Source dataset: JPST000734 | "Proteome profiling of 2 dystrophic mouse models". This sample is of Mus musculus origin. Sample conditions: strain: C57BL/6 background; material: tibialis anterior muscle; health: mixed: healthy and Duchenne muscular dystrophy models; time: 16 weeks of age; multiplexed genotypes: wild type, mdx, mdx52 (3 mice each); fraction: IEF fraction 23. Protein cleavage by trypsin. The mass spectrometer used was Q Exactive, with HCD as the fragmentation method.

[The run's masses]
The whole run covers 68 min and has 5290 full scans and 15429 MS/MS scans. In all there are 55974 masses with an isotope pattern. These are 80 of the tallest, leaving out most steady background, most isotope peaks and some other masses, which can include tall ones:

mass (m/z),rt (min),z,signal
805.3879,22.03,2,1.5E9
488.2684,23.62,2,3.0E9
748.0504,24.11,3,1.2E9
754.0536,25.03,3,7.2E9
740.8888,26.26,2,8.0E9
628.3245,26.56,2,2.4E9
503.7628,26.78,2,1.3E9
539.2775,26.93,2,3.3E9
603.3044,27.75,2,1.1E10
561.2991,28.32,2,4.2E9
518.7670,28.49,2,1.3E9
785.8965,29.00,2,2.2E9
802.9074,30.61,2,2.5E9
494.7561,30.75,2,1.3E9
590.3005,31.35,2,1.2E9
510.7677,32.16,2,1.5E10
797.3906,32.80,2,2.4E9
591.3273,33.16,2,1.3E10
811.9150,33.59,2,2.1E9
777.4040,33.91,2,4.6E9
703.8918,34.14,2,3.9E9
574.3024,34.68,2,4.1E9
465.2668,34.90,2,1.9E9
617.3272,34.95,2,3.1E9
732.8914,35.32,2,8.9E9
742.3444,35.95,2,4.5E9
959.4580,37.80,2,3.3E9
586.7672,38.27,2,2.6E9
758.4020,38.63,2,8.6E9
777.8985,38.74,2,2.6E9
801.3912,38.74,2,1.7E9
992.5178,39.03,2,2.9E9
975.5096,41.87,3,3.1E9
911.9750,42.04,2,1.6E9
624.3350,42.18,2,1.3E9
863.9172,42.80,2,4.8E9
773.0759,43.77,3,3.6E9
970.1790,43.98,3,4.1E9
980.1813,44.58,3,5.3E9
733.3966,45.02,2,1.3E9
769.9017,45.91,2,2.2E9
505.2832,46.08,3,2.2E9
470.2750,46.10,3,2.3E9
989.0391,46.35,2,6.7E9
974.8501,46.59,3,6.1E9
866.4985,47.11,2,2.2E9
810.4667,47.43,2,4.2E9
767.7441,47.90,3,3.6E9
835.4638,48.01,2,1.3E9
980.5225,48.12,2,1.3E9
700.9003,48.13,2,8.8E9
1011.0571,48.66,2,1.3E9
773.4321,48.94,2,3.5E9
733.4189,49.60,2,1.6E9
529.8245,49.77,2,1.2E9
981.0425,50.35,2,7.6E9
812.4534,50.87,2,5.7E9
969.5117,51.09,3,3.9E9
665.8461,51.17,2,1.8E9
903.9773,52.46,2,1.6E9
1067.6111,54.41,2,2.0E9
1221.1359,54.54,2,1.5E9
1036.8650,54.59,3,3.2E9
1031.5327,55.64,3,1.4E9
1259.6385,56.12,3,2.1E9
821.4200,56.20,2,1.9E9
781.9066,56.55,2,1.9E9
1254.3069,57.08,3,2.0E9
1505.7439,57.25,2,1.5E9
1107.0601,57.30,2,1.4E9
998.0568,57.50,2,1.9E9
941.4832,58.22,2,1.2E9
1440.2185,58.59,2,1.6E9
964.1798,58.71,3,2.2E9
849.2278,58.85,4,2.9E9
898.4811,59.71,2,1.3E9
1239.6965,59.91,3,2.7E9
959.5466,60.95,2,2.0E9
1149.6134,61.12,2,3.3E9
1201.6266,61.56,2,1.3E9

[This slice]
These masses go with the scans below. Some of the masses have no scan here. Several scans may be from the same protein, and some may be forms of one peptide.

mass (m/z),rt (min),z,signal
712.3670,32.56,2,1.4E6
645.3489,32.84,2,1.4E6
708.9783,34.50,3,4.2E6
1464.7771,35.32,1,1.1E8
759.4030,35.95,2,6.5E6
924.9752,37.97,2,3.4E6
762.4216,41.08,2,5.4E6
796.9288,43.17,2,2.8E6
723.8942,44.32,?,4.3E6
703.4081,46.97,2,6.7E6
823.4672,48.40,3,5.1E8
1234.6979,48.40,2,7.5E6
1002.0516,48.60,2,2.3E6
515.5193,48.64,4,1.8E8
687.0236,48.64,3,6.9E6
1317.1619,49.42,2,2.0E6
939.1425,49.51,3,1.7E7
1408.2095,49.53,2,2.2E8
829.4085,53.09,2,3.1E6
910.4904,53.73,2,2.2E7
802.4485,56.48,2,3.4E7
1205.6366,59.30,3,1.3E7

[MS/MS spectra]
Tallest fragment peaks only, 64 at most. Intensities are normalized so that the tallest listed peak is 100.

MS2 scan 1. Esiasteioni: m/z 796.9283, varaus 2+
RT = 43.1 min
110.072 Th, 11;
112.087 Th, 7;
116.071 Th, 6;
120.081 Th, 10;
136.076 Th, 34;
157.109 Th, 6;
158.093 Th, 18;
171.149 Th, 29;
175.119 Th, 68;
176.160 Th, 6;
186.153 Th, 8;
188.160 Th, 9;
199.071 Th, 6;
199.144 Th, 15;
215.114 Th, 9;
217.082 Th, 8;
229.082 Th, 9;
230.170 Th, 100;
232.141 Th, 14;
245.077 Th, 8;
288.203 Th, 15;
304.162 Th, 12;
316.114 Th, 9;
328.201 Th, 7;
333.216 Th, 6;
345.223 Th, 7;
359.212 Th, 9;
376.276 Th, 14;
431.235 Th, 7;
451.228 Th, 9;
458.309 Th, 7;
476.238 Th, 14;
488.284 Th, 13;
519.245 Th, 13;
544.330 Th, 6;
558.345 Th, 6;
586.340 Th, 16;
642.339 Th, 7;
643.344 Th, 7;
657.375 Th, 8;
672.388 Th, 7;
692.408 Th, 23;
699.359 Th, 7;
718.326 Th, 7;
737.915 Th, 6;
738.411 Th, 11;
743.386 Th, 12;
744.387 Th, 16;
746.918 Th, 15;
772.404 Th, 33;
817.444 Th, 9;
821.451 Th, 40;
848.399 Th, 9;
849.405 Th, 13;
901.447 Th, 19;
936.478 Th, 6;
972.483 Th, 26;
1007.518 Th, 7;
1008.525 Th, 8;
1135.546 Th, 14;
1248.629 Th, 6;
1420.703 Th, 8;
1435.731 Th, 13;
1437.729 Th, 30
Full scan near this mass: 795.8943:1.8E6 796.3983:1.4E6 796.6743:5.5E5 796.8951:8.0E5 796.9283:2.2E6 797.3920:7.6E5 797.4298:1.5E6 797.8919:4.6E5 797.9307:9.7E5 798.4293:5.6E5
Peaks accounted for:
175.119  y1
232.141  y2
345.223  y3
458.309  y4
692.408  y6
821.451  y7
936.478  y8
1007.518  y9
586.340  b2
657.375  b3
772.404  b4
901.447  b5
451.228  b5^2
972.483  b6
1135.546  b7
1248.629  b8
157.109  y1-18
158.093  y1-17
215.114  y2-17
328.201  y3-17
558.345  a2
217.082  int. DE-28
245.077  int. DE
316.114  int. ADE
112.087  R-17 immonium
136.076  Y immonium
230.170  intact tag
1008.525  y9 isotope
First choice: (+229.16)-QK(+100.02)ADEAYLIGR 0.90
From: Pyruvate carboxylase, mitochondrial (Pc, Q05920)

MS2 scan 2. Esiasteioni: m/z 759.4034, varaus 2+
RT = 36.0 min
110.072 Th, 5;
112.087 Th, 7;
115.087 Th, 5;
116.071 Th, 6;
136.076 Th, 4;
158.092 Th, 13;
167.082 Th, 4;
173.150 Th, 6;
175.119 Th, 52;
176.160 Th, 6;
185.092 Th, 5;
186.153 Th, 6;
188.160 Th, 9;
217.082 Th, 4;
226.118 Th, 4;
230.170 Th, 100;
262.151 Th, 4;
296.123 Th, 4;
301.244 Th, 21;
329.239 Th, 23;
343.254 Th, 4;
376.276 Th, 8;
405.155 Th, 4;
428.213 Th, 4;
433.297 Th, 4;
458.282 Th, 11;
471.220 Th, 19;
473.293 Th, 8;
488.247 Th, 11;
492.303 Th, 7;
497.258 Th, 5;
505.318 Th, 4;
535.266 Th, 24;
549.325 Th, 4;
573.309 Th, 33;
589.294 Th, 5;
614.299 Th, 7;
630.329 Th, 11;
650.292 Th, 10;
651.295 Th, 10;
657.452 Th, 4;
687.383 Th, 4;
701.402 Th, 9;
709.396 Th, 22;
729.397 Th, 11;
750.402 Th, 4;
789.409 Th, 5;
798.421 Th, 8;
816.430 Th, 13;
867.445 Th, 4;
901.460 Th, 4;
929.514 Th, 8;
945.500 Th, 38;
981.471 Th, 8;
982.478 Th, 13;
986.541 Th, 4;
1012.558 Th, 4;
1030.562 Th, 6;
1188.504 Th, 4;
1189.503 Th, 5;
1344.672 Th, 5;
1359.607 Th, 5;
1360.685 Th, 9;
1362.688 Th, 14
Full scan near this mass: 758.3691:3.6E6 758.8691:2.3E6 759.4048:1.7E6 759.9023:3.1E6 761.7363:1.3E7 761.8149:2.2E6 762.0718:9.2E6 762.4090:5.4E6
Peaks accounted for:
175.119  y1
488.247  y4
589.294  y5
789.409  y7
945.500  y9
458.282  b1
573.309  b2
630.329  b3
729.397  b4
816.430  b5
929.514  b6
1030.562  b7
158.092  y1-17
471.220  y4-17
798.421  b5-18
1012.558  b7-18
701.402  a4
750.402  precursor-18^2
112.087  R-17 immonium
230.170  intact tag
First choice: (+229.16)-K(+100.02)DGVSITPSER 0.90
From: Titin (Ttn, A2ASS6)

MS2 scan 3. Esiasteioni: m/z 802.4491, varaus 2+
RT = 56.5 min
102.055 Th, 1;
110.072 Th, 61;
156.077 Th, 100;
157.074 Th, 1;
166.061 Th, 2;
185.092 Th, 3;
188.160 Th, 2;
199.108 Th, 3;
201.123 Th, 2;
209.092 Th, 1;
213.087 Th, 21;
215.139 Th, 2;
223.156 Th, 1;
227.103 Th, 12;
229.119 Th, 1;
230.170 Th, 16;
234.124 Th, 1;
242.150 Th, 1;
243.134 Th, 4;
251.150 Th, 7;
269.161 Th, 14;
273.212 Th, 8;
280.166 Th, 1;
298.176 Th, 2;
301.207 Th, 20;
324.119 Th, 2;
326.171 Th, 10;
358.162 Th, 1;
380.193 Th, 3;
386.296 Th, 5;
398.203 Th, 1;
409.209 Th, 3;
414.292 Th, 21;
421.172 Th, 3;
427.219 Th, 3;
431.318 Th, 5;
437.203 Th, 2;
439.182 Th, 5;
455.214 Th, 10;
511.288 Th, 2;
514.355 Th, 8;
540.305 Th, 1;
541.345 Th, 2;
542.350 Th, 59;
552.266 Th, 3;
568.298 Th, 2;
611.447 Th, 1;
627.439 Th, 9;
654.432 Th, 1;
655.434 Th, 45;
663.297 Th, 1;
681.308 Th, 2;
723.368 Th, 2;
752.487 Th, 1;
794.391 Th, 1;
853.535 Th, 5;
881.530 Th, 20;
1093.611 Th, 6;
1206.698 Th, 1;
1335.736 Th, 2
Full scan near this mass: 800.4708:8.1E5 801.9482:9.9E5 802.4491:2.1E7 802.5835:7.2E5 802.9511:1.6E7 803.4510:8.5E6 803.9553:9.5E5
Peaks accounted for:
156.077  y1
269.161  y2
398.203  y3
511.288  y4
723.368  y6
301.207  b1
414.292  b2
542.350  b3
655.434  b4
752.487  b5
881.530  b6
1093.611  b8
1206.698  b9
1335.736  b10
251.150  y2-18
380.193  y3-18
273.212  a1
386.296  a2
514.355  a3
627.439  a4
853.535  a6
185.092  int. PD-28
199.108  int. PE-28
201.123  int. DL-28
209.092  int. PE-18
213.087  int. PD
215.139  int. LE-28
227.103  int. PE
229.119  int. DL
242.150  int. LQ
243.134  int. LE
326.171  int. PDL
358.162  int. DLE
439.182  int. PEPD
455.214  int. EPDL
552.266  int. PEPDL
568.298  int. PDLEI
681.308  int. PEPDLE
102.055  E immonium
110.072  H immonium
230.170  intact tag
First choice: (+229.16)-ALQLPEPDLEIH 0.99
From: Transmembrane protein 126A (Tmem126a, Q9D8Y1)

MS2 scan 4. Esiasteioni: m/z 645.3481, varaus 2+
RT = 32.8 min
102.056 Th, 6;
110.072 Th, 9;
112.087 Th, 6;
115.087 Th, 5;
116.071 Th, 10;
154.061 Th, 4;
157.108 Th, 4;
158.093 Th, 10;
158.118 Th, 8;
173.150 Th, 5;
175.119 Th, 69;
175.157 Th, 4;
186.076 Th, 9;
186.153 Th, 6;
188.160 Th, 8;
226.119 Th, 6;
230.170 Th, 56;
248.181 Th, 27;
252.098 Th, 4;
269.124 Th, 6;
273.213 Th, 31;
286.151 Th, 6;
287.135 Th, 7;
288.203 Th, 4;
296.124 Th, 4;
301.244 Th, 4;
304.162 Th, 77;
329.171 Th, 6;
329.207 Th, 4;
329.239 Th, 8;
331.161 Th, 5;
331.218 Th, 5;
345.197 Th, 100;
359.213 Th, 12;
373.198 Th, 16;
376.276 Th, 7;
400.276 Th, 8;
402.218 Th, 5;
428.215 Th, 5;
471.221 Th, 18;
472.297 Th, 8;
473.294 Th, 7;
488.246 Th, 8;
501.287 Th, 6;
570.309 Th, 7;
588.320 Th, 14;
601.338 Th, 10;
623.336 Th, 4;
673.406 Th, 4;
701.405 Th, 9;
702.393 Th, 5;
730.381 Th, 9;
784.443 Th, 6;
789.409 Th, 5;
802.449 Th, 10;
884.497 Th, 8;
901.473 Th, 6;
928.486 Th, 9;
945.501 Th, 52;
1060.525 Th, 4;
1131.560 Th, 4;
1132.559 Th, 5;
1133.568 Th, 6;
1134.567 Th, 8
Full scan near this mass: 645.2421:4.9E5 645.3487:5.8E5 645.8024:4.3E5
Against scan 2, this peptide measures about 228.11 Da lighter. Shared peaks include that scan's y1, y4, y7 and y9. Moved by the same mass: scan 2's b2 to 345.197 (b1 here), b3 to 402.218 (b2 here), b4 to 501.287 (b3 here), b5 to 588.320 (b4 here), b6 to 701.405 (b5 here).
Peaks accounted for:
175.119  y1
304.162  y2
488.246  y4
789.409  y7
945.501  y9
345.197  b1
402.218  b2
501.287  b3
588.320  b4
701.405  b5
802.449  b6
157.108  y1-18
158.093  y1-17
286.151  y2-18
287.135  y2-17
471.221  y4-17
570.309  b4-18
784.443  b6-18
473.294  a3
673.406  a5
102.056  E immonium
112.087  R-17 immonium
230.170  intact tag
First choice: (+229.16)-DGVSITPSER 0.99
From: Titin (Ttn, A2ASS6)

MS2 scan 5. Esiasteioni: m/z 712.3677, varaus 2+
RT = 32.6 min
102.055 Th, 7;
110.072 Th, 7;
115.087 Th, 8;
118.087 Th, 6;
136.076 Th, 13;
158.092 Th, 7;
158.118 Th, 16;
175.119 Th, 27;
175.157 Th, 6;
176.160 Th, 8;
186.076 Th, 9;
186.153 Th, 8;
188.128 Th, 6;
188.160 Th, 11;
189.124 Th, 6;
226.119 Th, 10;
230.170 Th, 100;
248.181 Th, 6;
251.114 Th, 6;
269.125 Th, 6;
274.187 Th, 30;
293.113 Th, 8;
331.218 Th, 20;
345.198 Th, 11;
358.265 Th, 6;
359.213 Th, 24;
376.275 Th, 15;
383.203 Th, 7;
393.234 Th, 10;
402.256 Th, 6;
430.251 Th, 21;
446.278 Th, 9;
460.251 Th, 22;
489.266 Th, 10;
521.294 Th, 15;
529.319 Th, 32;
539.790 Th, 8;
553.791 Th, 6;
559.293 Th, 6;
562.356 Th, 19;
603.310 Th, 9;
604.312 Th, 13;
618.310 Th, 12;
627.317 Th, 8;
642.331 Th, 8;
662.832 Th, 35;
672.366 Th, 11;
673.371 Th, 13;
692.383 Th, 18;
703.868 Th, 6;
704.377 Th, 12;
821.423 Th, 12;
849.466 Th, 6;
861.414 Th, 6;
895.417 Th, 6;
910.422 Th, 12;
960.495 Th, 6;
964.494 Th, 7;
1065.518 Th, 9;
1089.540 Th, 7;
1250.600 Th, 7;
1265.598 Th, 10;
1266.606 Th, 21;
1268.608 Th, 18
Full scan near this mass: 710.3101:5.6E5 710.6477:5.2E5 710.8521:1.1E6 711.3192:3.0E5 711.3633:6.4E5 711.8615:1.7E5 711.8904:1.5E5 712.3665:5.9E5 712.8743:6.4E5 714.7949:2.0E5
Peaks accounted for:
118.087  y1
189.124  y2
603.310  y5
895.417  y7
1065.518  y9
359.213  b1
430.251  b2
529.319  b3
692.383  b4
821.423  b5
489.266  b6^2
553.791  b7^2
618.310  b8^2
960.495  b6-17
1089.540  b7-17
331.218  a1
402.256  a2
102.055  E immonium
136.076  Y immonium
230.170  intact tag
First choice: (+229.16)-EAVYEREEAV 0.99
From: Titin (Ttn, A2ASS6)

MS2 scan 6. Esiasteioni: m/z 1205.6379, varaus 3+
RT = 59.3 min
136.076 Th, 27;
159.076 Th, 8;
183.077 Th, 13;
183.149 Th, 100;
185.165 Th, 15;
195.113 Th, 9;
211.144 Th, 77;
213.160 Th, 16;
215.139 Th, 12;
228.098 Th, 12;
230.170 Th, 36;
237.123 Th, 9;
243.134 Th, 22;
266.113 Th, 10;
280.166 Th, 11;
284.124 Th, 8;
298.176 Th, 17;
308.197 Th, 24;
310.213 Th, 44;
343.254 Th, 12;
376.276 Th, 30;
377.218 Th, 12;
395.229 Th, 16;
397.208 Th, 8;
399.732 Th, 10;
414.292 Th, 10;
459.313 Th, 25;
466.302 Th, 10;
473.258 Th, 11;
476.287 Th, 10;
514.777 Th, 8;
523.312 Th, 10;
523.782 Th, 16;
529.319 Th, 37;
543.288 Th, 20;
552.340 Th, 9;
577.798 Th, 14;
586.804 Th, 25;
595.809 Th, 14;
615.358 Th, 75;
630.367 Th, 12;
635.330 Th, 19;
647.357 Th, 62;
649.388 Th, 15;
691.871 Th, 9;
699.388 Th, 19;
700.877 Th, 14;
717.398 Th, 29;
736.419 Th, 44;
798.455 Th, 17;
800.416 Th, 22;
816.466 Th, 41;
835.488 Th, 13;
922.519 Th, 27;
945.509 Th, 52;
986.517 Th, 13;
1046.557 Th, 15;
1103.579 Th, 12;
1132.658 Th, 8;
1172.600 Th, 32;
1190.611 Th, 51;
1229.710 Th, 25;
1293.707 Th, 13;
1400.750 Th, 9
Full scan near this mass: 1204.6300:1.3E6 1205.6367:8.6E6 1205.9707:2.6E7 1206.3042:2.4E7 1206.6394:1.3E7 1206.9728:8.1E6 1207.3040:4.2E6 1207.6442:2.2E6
Peaks accounted for:
376.276  y1
523.312  y2
800.416  y4
986.517  y6
1293.707  y9
647.357  y9^2
343.254  b1
414.292  b2
529.319  b3
630.367  b4
717.398  b5
816.466  b6
945.509  b7
1046.557  b8
1103.579  b9
1190.611  b10
1400.750  b12
459.313  y2-64
649.388  y3-64
736.419  y4-64
835.488  y5-64
922.519  y6-64
1132.658  y8-64
1229.710  y9-64
615.358  y9-64^2
699.388  b5-18
798.455  b6-18
1172.600  b10-18
280.166  int. SPI-18
298.176  int. SPI
308.197  int. PPI
310.213  int. PIV
395.229  int. PPIS
552.340  int. PIVLE
136.076  Y immonium
230.170  intact tag
First choice: (+229.16)-LADTSVETGSPIVLEATYSGTPPISVSW(+3.99)M(+15.99)K(+229.16) 0.90
From: Titin (Ttn, A2ASS6)

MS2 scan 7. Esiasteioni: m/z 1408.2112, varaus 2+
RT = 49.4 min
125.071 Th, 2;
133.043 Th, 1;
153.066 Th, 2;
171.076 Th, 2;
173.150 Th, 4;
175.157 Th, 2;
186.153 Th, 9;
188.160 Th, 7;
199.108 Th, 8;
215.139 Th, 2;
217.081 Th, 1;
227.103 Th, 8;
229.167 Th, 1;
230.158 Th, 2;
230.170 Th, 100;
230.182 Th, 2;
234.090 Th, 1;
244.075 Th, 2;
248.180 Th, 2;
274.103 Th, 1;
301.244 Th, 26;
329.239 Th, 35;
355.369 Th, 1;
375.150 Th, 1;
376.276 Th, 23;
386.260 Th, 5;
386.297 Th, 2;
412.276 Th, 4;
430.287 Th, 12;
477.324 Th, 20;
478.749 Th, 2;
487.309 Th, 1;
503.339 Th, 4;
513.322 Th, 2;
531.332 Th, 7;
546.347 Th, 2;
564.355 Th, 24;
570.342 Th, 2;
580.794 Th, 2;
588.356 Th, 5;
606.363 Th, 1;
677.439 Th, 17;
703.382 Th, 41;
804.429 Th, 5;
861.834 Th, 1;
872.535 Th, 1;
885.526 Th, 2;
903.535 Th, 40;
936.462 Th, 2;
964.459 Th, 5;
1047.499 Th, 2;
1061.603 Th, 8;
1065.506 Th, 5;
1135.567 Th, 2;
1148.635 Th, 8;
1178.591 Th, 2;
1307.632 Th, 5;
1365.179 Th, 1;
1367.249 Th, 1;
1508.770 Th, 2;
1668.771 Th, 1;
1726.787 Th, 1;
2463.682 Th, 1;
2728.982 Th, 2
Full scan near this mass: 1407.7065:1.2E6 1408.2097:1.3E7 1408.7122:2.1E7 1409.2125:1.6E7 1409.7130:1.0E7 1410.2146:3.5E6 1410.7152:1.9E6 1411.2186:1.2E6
Peaks accounted for:
376.276  y1
477.324  y2
564.355  y3
677.439  y4
903.535  y6
1061.603  y8
1148.635  y9
1508.770  y12
329.239  b1
430.287  b2
531.332  b3
588.356  b4
703.382  b5
804.429  b6
964.459  b7
1065.506  b8
1178.591  b9
1307.632  b10
546.347  y3-18
885.526  y6-18
412.276  b2-18
513.322  b3-18
570.342  b4-18
1047.499  b8-18
301.244  a1
503.339  a3
936.462  a7
199.108  int. TP
215.139  int. TL
217.081  int. DT
227.103  int. PE
274.103  int. TGD
375.150  int. TTGD
133.043  C(cam) immonium
230.170  intact tag
First choice: (+229.16)-VTTGDTC(+57.02)TLEC(+57.02)TVSGTPELSTK(+229.16) 0.99
From: Titin (Ttn, A2ASS6)

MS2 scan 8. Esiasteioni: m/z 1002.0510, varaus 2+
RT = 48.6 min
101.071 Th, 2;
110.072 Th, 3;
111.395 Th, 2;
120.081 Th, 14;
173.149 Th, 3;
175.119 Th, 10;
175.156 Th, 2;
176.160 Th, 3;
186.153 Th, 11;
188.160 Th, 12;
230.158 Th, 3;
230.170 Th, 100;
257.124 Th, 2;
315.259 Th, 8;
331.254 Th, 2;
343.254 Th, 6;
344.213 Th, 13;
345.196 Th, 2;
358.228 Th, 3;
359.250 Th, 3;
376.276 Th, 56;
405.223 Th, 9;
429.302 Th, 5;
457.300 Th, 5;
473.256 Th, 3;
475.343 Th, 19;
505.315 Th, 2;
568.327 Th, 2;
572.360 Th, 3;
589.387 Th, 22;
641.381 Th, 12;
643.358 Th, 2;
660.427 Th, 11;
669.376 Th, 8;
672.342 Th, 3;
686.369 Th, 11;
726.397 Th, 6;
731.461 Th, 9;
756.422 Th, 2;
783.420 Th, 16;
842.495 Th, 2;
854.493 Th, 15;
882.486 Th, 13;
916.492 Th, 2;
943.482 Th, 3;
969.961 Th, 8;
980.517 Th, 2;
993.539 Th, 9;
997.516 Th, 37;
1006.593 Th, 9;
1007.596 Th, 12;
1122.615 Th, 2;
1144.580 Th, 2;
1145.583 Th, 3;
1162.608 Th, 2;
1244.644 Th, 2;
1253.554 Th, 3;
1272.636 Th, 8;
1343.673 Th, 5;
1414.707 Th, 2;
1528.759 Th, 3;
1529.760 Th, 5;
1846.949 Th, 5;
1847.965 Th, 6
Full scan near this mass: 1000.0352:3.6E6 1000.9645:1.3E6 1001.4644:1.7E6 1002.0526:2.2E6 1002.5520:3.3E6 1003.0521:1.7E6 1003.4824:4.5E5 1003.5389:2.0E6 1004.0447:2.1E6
Peaks accounted for:
376.276  y1
475.343  y2
589.387  y3
660.427  y4
731.461  y5
1006.593  y7
343.254  b1
568.327  b3
669.376  b4
726.397  b5
783.420  b6
882.486  b7
997.516  b8
1144.580  b9
1272.636  b10
1343.673  b11
1414.707  b12
1528.759  b13
359.250  y1-17
572.360  y3-17
842.495  y6-17
315.259  a1
641.381  a4
854.493  a7
1244.644  a10
993.539  precursor-17^2
257.124  int. AAN
101.071  Q immonium
120.081  F immonium
230.170  intact tag
1007.596  y7 isotope
1145.583  b9 isotope
First choice: (+229.16)-LD(-18.01)QTGGVDFQAANVK(+229.16) 0.85
From: Titin (Ttn, A2ASS6)

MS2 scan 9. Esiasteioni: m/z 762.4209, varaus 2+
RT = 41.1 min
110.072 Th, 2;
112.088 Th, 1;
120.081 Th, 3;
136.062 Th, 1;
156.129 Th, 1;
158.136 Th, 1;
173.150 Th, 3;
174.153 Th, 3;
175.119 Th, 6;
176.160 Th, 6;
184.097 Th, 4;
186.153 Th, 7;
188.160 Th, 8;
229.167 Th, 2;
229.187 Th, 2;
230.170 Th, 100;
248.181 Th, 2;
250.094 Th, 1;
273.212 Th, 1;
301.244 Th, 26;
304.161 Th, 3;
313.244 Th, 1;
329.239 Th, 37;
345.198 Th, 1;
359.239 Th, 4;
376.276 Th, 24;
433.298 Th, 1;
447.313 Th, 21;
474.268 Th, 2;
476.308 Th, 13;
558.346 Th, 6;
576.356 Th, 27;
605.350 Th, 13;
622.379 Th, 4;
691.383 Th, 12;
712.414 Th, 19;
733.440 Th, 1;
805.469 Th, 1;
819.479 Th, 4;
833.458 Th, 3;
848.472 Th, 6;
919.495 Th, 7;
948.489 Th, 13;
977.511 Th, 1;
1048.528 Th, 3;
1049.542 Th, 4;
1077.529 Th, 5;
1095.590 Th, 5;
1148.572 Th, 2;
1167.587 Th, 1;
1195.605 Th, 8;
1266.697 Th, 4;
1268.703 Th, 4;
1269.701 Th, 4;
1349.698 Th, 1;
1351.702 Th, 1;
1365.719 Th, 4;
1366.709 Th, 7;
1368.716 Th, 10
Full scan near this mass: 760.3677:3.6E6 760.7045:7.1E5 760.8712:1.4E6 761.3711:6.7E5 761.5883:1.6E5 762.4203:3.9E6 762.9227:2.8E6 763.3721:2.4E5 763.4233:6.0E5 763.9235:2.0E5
Peaks accounted for:
376.276  y1
447.313  y2
576.356  y3
691.383  y4
919.495  y5
1048.528  y6
1195.605  y7
329.239  b1
476.308  b2
605.350  b3
833.458  b4
948.489  b5
1077.529  b6
1148.572  b7
558.346  y3-18
301.244  a1
805.469  a4
1049.542  a6
120.081  F immonium
230.170  intact tag
First choice: (+229.16)-VFEK(+100.02)DEAK(+229.16) 0.90
From: Titin (Ttn, A2ASS6)

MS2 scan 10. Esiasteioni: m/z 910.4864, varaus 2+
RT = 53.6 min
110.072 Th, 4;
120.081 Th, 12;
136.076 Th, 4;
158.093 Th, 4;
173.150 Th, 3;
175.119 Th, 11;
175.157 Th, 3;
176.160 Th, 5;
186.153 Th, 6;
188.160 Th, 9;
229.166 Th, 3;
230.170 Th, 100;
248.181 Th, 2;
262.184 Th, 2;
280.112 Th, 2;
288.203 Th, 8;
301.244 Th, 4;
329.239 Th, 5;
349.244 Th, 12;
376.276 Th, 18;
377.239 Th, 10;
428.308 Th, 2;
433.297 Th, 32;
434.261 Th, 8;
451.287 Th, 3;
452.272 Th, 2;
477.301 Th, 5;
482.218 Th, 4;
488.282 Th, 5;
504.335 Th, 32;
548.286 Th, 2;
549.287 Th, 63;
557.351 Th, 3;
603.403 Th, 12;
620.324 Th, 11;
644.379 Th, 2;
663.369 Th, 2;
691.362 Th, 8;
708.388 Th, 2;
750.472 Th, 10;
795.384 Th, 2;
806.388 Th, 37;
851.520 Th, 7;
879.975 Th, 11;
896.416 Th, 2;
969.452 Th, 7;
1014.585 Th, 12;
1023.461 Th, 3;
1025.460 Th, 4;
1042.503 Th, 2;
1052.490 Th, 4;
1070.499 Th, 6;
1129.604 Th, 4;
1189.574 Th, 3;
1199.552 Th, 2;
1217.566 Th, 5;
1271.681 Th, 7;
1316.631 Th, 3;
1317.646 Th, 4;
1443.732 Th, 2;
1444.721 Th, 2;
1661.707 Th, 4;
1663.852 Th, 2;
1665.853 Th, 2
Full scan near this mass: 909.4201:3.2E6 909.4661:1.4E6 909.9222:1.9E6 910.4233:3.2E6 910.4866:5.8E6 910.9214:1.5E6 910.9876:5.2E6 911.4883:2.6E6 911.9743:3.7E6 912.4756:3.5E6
Peaks accounted for:
376.276  y1
433.297  y2
504.335  y3
603.403  y4
750.472  y5
851.520  y6
1014.585  y7
1129.604  y8
1271.681  y10
1443.732  y12
377.239  b1
434.261  b2
549.287  b3
620.324  b4
691.362  b5
806.388  b6
969.452  b7
1070.499  b8
1217.566  b9
1316.631  b10
1052.490  b8-18
1199.552  b9-18
349.244  a1
663.369  a5
1042.503  a8
1189.574  a9
120.081  F immonium
136.076  Y immonium
230.170  intact tag
1317.646  b10 isotope
First choice: (+229.16)-FGDAADYTFVAGK(+229.16) 0.99
From: Titin (Ttn, A2ASS6)

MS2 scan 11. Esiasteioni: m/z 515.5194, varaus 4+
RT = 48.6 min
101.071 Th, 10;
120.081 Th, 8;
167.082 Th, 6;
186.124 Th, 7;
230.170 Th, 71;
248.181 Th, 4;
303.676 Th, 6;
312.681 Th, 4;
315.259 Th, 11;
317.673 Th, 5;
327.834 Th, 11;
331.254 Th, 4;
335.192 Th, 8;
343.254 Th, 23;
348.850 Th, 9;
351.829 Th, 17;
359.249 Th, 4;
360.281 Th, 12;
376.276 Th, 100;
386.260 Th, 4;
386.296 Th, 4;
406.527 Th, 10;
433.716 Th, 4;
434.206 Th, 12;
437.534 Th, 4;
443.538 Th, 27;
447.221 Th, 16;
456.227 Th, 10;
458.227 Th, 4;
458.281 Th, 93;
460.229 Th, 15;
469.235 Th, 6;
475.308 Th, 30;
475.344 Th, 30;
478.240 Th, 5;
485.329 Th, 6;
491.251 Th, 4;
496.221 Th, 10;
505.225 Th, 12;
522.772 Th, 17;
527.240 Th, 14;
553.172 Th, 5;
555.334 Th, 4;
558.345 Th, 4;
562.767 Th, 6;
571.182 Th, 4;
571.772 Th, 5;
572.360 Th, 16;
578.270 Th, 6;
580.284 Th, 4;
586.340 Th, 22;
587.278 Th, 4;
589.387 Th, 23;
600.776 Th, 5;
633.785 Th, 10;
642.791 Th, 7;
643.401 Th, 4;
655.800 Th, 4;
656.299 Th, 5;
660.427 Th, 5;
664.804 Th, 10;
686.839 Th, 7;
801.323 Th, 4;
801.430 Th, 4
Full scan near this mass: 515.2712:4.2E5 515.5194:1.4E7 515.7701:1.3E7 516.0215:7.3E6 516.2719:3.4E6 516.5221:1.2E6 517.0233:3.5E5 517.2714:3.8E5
Compared with scan 8, this peptide measures about 55.96 Da heavier. The peaks in common include that scan's b1, y1, y2, y3 and y4.
Peaks accounted for:
376.276  y1
475.344  y2
589.387  y3
660.427  y4
580.284  y8^2
686.839  y11^2
343.254  b1
458.281  b2
586.340  b3
801.430  b6
359.249  y1-17
572.360  y3-17
643.401  y4-17
571.772  y8-17^2
315.259  a1
558.345  a3
101.071  Q immonium
120.081  F immonium
230.170  intact tag
First choice: (+229.16)-LDQTGGVDFQAANVK(+229.16), carrying a calcium ion in place of two protons (+37.947 Da) at an undetermined site 0.90
From: Titin (Ttn, A2ASS6)

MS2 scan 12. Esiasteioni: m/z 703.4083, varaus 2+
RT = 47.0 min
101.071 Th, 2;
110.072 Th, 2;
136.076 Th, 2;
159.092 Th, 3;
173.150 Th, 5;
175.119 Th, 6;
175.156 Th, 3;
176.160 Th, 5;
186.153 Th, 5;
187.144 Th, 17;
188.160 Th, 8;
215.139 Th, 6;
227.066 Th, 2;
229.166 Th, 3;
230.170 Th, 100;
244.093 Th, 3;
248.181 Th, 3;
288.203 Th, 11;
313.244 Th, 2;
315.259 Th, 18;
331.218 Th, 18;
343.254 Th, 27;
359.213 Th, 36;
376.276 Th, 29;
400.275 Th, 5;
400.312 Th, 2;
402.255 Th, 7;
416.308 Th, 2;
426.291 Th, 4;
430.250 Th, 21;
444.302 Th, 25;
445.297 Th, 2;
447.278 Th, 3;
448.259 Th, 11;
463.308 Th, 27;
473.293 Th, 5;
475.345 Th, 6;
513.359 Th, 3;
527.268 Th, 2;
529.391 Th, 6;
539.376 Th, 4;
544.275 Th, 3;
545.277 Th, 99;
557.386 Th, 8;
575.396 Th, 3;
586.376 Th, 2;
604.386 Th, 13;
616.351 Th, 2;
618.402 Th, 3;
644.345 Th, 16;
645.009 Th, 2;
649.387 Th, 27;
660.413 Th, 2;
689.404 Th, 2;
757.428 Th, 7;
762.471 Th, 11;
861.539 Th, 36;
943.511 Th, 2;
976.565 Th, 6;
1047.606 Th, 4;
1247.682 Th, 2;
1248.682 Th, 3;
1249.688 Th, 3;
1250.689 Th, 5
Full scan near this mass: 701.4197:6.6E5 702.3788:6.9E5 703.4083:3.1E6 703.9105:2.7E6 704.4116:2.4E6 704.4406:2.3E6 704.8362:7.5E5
Peaks accounted for:
376.276  y1
463.308  y2
649.387  y3
762.471  y4
861.539  y5
976.565  y6
1047.606  y7
359.213  b1
430.250  b2
545.277  b3
644.345  b4
757.428  b5
943.511  b6
445.297  y2-18
527.268  b3-18
331.218  a1
402.255  a2
616.351  a4
159.092  W immonium
230.170  intact tag
First choice: (+229.16)-EAN(+0.98)VIWSK(+229.16) 0.99
From: Titin (Ttn, A2ASS6)

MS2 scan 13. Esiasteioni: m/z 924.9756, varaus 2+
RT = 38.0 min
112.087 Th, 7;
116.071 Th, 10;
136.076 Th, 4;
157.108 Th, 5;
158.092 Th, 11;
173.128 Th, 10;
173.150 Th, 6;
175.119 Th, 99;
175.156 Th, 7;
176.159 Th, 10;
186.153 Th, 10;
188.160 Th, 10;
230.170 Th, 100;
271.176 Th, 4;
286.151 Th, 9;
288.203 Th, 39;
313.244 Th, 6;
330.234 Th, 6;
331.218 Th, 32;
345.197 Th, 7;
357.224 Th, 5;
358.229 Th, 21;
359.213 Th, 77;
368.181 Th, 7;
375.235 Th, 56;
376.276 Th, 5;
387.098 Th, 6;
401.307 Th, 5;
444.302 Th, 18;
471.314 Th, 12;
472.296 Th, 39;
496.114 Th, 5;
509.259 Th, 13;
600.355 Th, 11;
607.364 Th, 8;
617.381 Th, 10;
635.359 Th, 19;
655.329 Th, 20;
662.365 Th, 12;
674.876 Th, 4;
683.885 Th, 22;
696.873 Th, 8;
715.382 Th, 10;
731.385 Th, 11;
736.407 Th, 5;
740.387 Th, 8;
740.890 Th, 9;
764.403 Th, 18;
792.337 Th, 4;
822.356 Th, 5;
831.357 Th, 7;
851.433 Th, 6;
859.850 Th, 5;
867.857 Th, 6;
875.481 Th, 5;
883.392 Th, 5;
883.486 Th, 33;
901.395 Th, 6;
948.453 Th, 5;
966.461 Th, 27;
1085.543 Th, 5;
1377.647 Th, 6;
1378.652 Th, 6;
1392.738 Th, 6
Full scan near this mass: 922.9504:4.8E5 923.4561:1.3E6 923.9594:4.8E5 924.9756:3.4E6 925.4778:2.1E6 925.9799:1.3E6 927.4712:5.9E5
Peaks accounted for:
175.119  y1
288.203  y2
375.235  y3
883.486  y5
1085.543  y7
1377.647  y9
359.213  b1
472.296  b2
635.359  b3
764.403  b4
851.433  b5
966.461  b6
662.365  b7^2
157.108  y1-18
158.092  y1-17
271.176  y2-17
357.224  y3-18
948.453  b6-18
331.218  a1
444.302  a2
607.364  a3
736.407  a4
509.259  int. K(+229.16)C(+47.98)
112.087  R-17 immonium
136.076  Y immonium
230.170  intact tag
1378.652  y9 isotope
First choice: (+229.16)-EIYESDK(+229.16)C(+47.98)SIR 0.90
From: Titin (Ttn, A2ASS6)

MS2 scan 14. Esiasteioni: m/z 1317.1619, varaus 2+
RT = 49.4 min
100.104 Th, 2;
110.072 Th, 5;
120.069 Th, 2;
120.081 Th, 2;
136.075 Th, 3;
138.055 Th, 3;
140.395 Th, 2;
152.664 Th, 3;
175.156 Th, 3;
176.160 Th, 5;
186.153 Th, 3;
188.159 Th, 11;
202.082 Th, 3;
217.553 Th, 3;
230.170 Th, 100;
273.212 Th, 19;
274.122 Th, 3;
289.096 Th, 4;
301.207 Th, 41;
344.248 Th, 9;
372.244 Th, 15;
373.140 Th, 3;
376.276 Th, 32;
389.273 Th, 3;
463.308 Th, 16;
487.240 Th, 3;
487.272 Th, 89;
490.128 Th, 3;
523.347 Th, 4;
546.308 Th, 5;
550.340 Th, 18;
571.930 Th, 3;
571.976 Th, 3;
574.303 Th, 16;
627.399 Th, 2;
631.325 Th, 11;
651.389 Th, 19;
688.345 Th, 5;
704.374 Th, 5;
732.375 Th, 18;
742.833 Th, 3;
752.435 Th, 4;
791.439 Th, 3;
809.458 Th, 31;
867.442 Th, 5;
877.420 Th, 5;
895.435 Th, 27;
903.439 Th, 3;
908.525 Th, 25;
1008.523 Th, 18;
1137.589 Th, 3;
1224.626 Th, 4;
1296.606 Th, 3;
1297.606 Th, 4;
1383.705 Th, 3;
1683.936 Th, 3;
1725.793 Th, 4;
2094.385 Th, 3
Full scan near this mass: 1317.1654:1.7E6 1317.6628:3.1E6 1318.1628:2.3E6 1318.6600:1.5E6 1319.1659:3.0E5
Peaks accounted for:
376.276  y1
463.308  y2
550.340  y3
651.389  y4
752.435  y5
809.458  y6
908.525  y7
1137.589  y9
1224.626  y10
301.207  b1
372.244  b2
487.272  b3
574.303  b4
631.325  b5
732.375  b6
895.435  b7
1008.523  b8
1296.606  b10
1725.793  b14
791.439  y6-18
877.420  b7-18
273.212  a1
344.248  a2
546.308  a4
704.374  a6
867.442  a7
202.082  int. SN
274.122  int. IC(+57.02)
289.096  int. C(+57.02)Q
136.075  Y immonium
230.170  intact tag
1297.606  b10 isotope
First choice: (+229.16)-AADSGTYIC(+57.02)QLSNDVGTTSSK(+229.16) 0.99
From: Titin (Ttn, A2ASS6)

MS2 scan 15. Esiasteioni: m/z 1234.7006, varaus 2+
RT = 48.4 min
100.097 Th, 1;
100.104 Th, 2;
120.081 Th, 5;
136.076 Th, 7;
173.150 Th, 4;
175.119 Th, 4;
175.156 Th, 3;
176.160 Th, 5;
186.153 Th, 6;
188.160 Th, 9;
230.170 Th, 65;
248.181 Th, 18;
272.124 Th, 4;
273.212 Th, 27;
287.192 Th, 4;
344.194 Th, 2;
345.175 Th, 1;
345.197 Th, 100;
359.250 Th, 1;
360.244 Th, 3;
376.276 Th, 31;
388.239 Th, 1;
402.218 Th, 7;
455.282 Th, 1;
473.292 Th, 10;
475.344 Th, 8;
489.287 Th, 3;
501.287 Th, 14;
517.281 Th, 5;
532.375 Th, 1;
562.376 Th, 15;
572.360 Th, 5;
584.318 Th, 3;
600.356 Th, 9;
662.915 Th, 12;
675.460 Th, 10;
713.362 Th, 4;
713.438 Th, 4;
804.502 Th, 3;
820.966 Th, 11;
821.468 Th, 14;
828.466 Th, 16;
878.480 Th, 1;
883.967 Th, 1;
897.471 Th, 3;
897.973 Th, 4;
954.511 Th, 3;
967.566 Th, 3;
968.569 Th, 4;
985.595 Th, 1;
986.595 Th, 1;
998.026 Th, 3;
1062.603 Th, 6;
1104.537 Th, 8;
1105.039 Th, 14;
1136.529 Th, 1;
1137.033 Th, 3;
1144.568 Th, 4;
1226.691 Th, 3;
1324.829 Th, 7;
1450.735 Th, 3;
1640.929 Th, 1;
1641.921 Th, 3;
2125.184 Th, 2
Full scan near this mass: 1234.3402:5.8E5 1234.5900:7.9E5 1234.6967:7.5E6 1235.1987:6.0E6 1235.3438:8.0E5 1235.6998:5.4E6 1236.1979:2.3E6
Peaks accounted for:
376.276  y1
475.344  y2
562.376  y3
675.460  y4
804.502  y5
967.566  y6
1324.829  y7
1640.929  y10
820.966  y10^2
878.480  y11^2
1062.603  y15^2
345.197  b1
402.218  b2
501.287  b3
600.356  b4
713.438  b5
828.466  b6
1144.568  b9
897.471  b12^2
359.250  y1-17
473.292  a3
572.360  a4
136.076  Y immonium
230.170  intact tag
821.468  y10^2 isotope
897.973  b12^2 isotope
First choice: (+229.16)-N(+0.98)GVVLDSNDK(+229.16)YEISVK(+229.16) 0.99
From: Titin (Ttn, A2ASS6)

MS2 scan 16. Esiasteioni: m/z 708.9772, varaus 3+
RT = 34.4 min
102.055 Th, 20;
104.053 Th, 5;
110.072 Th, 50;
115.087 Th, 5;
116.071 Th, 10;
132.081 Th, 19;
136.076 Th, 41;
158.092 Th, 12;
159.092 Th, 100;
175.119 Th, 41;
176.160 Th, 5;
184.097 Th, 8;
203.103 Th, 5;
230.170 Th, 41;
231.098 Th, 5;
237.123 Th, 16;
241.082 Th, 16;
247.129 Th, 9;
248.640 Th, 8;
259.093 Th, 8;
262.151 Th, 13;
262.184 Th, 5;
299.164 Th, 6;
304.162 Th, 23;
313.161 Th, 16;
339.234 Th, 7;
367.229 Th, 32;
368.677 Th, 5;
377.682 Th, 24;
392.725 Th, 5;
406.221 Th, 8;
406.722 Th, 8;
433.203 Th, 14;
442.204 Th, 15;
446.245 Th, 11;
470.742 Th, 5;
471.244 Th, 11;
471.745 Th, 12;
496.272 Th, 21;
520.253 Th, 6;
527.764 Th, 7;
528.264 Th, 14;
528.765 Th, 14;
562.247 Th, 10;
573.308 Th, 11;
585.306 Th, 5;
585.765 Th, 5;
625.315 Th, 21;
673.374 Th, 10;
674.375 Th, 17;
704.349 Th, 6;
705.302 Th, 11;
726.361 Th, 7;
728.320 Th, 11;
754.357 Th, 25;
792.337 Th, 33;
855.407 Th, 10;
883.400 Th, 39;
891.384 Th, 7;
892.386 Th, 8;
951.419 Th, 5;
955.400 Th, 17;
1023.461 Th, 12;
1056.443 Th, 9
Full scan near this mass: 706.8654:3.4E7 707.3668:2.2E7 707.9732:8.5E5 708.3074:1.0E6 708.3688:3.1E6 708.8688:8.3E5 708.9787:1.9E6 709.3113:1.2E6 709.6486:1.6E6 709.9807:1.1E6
Peaks accounted for:
175.119  y1
304.162  y2
433.203  y3
562.247  y4
705.302  y5
792.337  y6
955.400  y7
1056.443  y8
367.229  b1
496.272  b2
248.640  b2^2
625.315  b3
313.161  b3^2
754.357  b4
377.682  b4^2
883.400  b5
442.204  b5^2
585.765  b7^2
158.092  y1-17
368.677  b4-18^2
339.234  a1
726.361  a4
855.407  a5
203.103  int. SE(+14.02)-28
231.098  int. SE(+14.02)
241.082  int. EE-18
259.093  int. EE
102.055  E immonium
110.072  H immonium
136.076  Y immonium
159.092  W immonium
230.170  intact tag
First choice: (+229.16)-HEEEEWTYSE(+14.02)EEER 0.85; (+229.16)-HEEEEWTYSEE(+14.02)EER 0.05
From: Titin (Ttn, A2ASS6)

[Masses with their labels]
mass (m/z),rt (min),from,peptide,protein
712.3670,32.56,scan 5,(+229.16)-EAVYEREEAV,Ttn
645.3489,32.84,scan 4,(+229.16)-DGVSITPSER,Ttn
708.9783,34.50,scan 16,(+229.16)-HEEEEWTYSE(+14.02)EEER (site uncertain),Ttn
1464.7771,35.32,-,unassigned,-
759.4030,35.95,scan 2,(+229.16)-K(+100.02)DGVSITPSER,Ttn
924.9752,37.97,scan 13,(+229.16)-EIYESDK(+229.16)C(+47.98)SIR,Ttn
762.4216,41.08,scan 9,(+229.16)-VFEK(+100.02)DEAK(+229.16),Ttn
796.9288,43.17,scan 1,(+229.16)-QK(+100.02)ADEAYLIGR,Pc
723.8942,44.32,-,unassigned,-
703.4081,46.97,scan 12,(+229.16)-EAN(+0.98)VIWSK(+229.16),Ttn
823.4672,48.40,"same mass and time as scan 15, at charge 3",(+229.16)-N(+0.98)GVVLDSNDK(+229.16)YEISVK(+229.16),Ttn
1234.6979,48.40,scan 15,(+229.16)-N(+0.98)GVVLDSNDK(+229.16)YEISVK(+229.16),Ttn
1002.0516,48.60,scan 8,(+229.16)-LD(-18.01)QTGGVDFQAANVK(+229.16),Ttn
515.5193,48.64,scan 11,"(+229.16)-LDQTGGVDFQAANVK(+229.16) and a calcium ion in place of two protons (+37.947 Da), position not fixed by the fragments",Ttn
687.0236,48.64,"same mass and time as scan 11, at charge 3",(+229.16)-LDQTGGVDFQAANVK(+229.16) with a calcium ion in place of two protons (+37.947 Da) (unlocalised),Ttn
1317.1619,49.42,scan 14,(+229.16)-AADSGTYIC(+57.02)QLSNDVGTTSSK(+229.16),Ttn
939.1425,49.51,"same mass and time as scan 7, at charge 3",(+229.16)-VTTGDTC(+57.02)TLEC(+57.02)TVSGTPELSTK(+229.16),Ttn
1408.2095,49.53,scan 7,(+229.16)-VTTGDTC(+57.02)TLEC(+57.02)TVSGTPELSTK(+229.16),Ttn
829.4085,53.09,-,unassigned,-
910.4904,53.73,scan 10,(+229.16)-FGDAADYTFVAGK(+229.16),Ttn
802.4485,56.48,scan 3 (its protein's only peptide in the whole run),(+229.16)-ALQLPEPDLEIH,Tmem126a (rests on one peptide)
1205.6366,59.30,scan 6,(+229.16)-LADTSVETGSPIVLEATYSGTPPISVSW(+3.99)M(+15.99)K(+229.16),Ttn

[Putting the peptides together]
- Scans 2, 4, 5, 6, 7, 8, 9, 10, 11, 12, 13, 14, 15 and 16: 13 peptides of Titin (Ttn, A2ASS6). These scans cover residues 2749-2764, 3038-3050, 4383-4393, 5720-5740, 6909-6919, 7821-7850, 8485-8506, 9941-9950, 10369-10382, 13301-13308, 13640-13647 and 13959-13973 of its 35213 residues.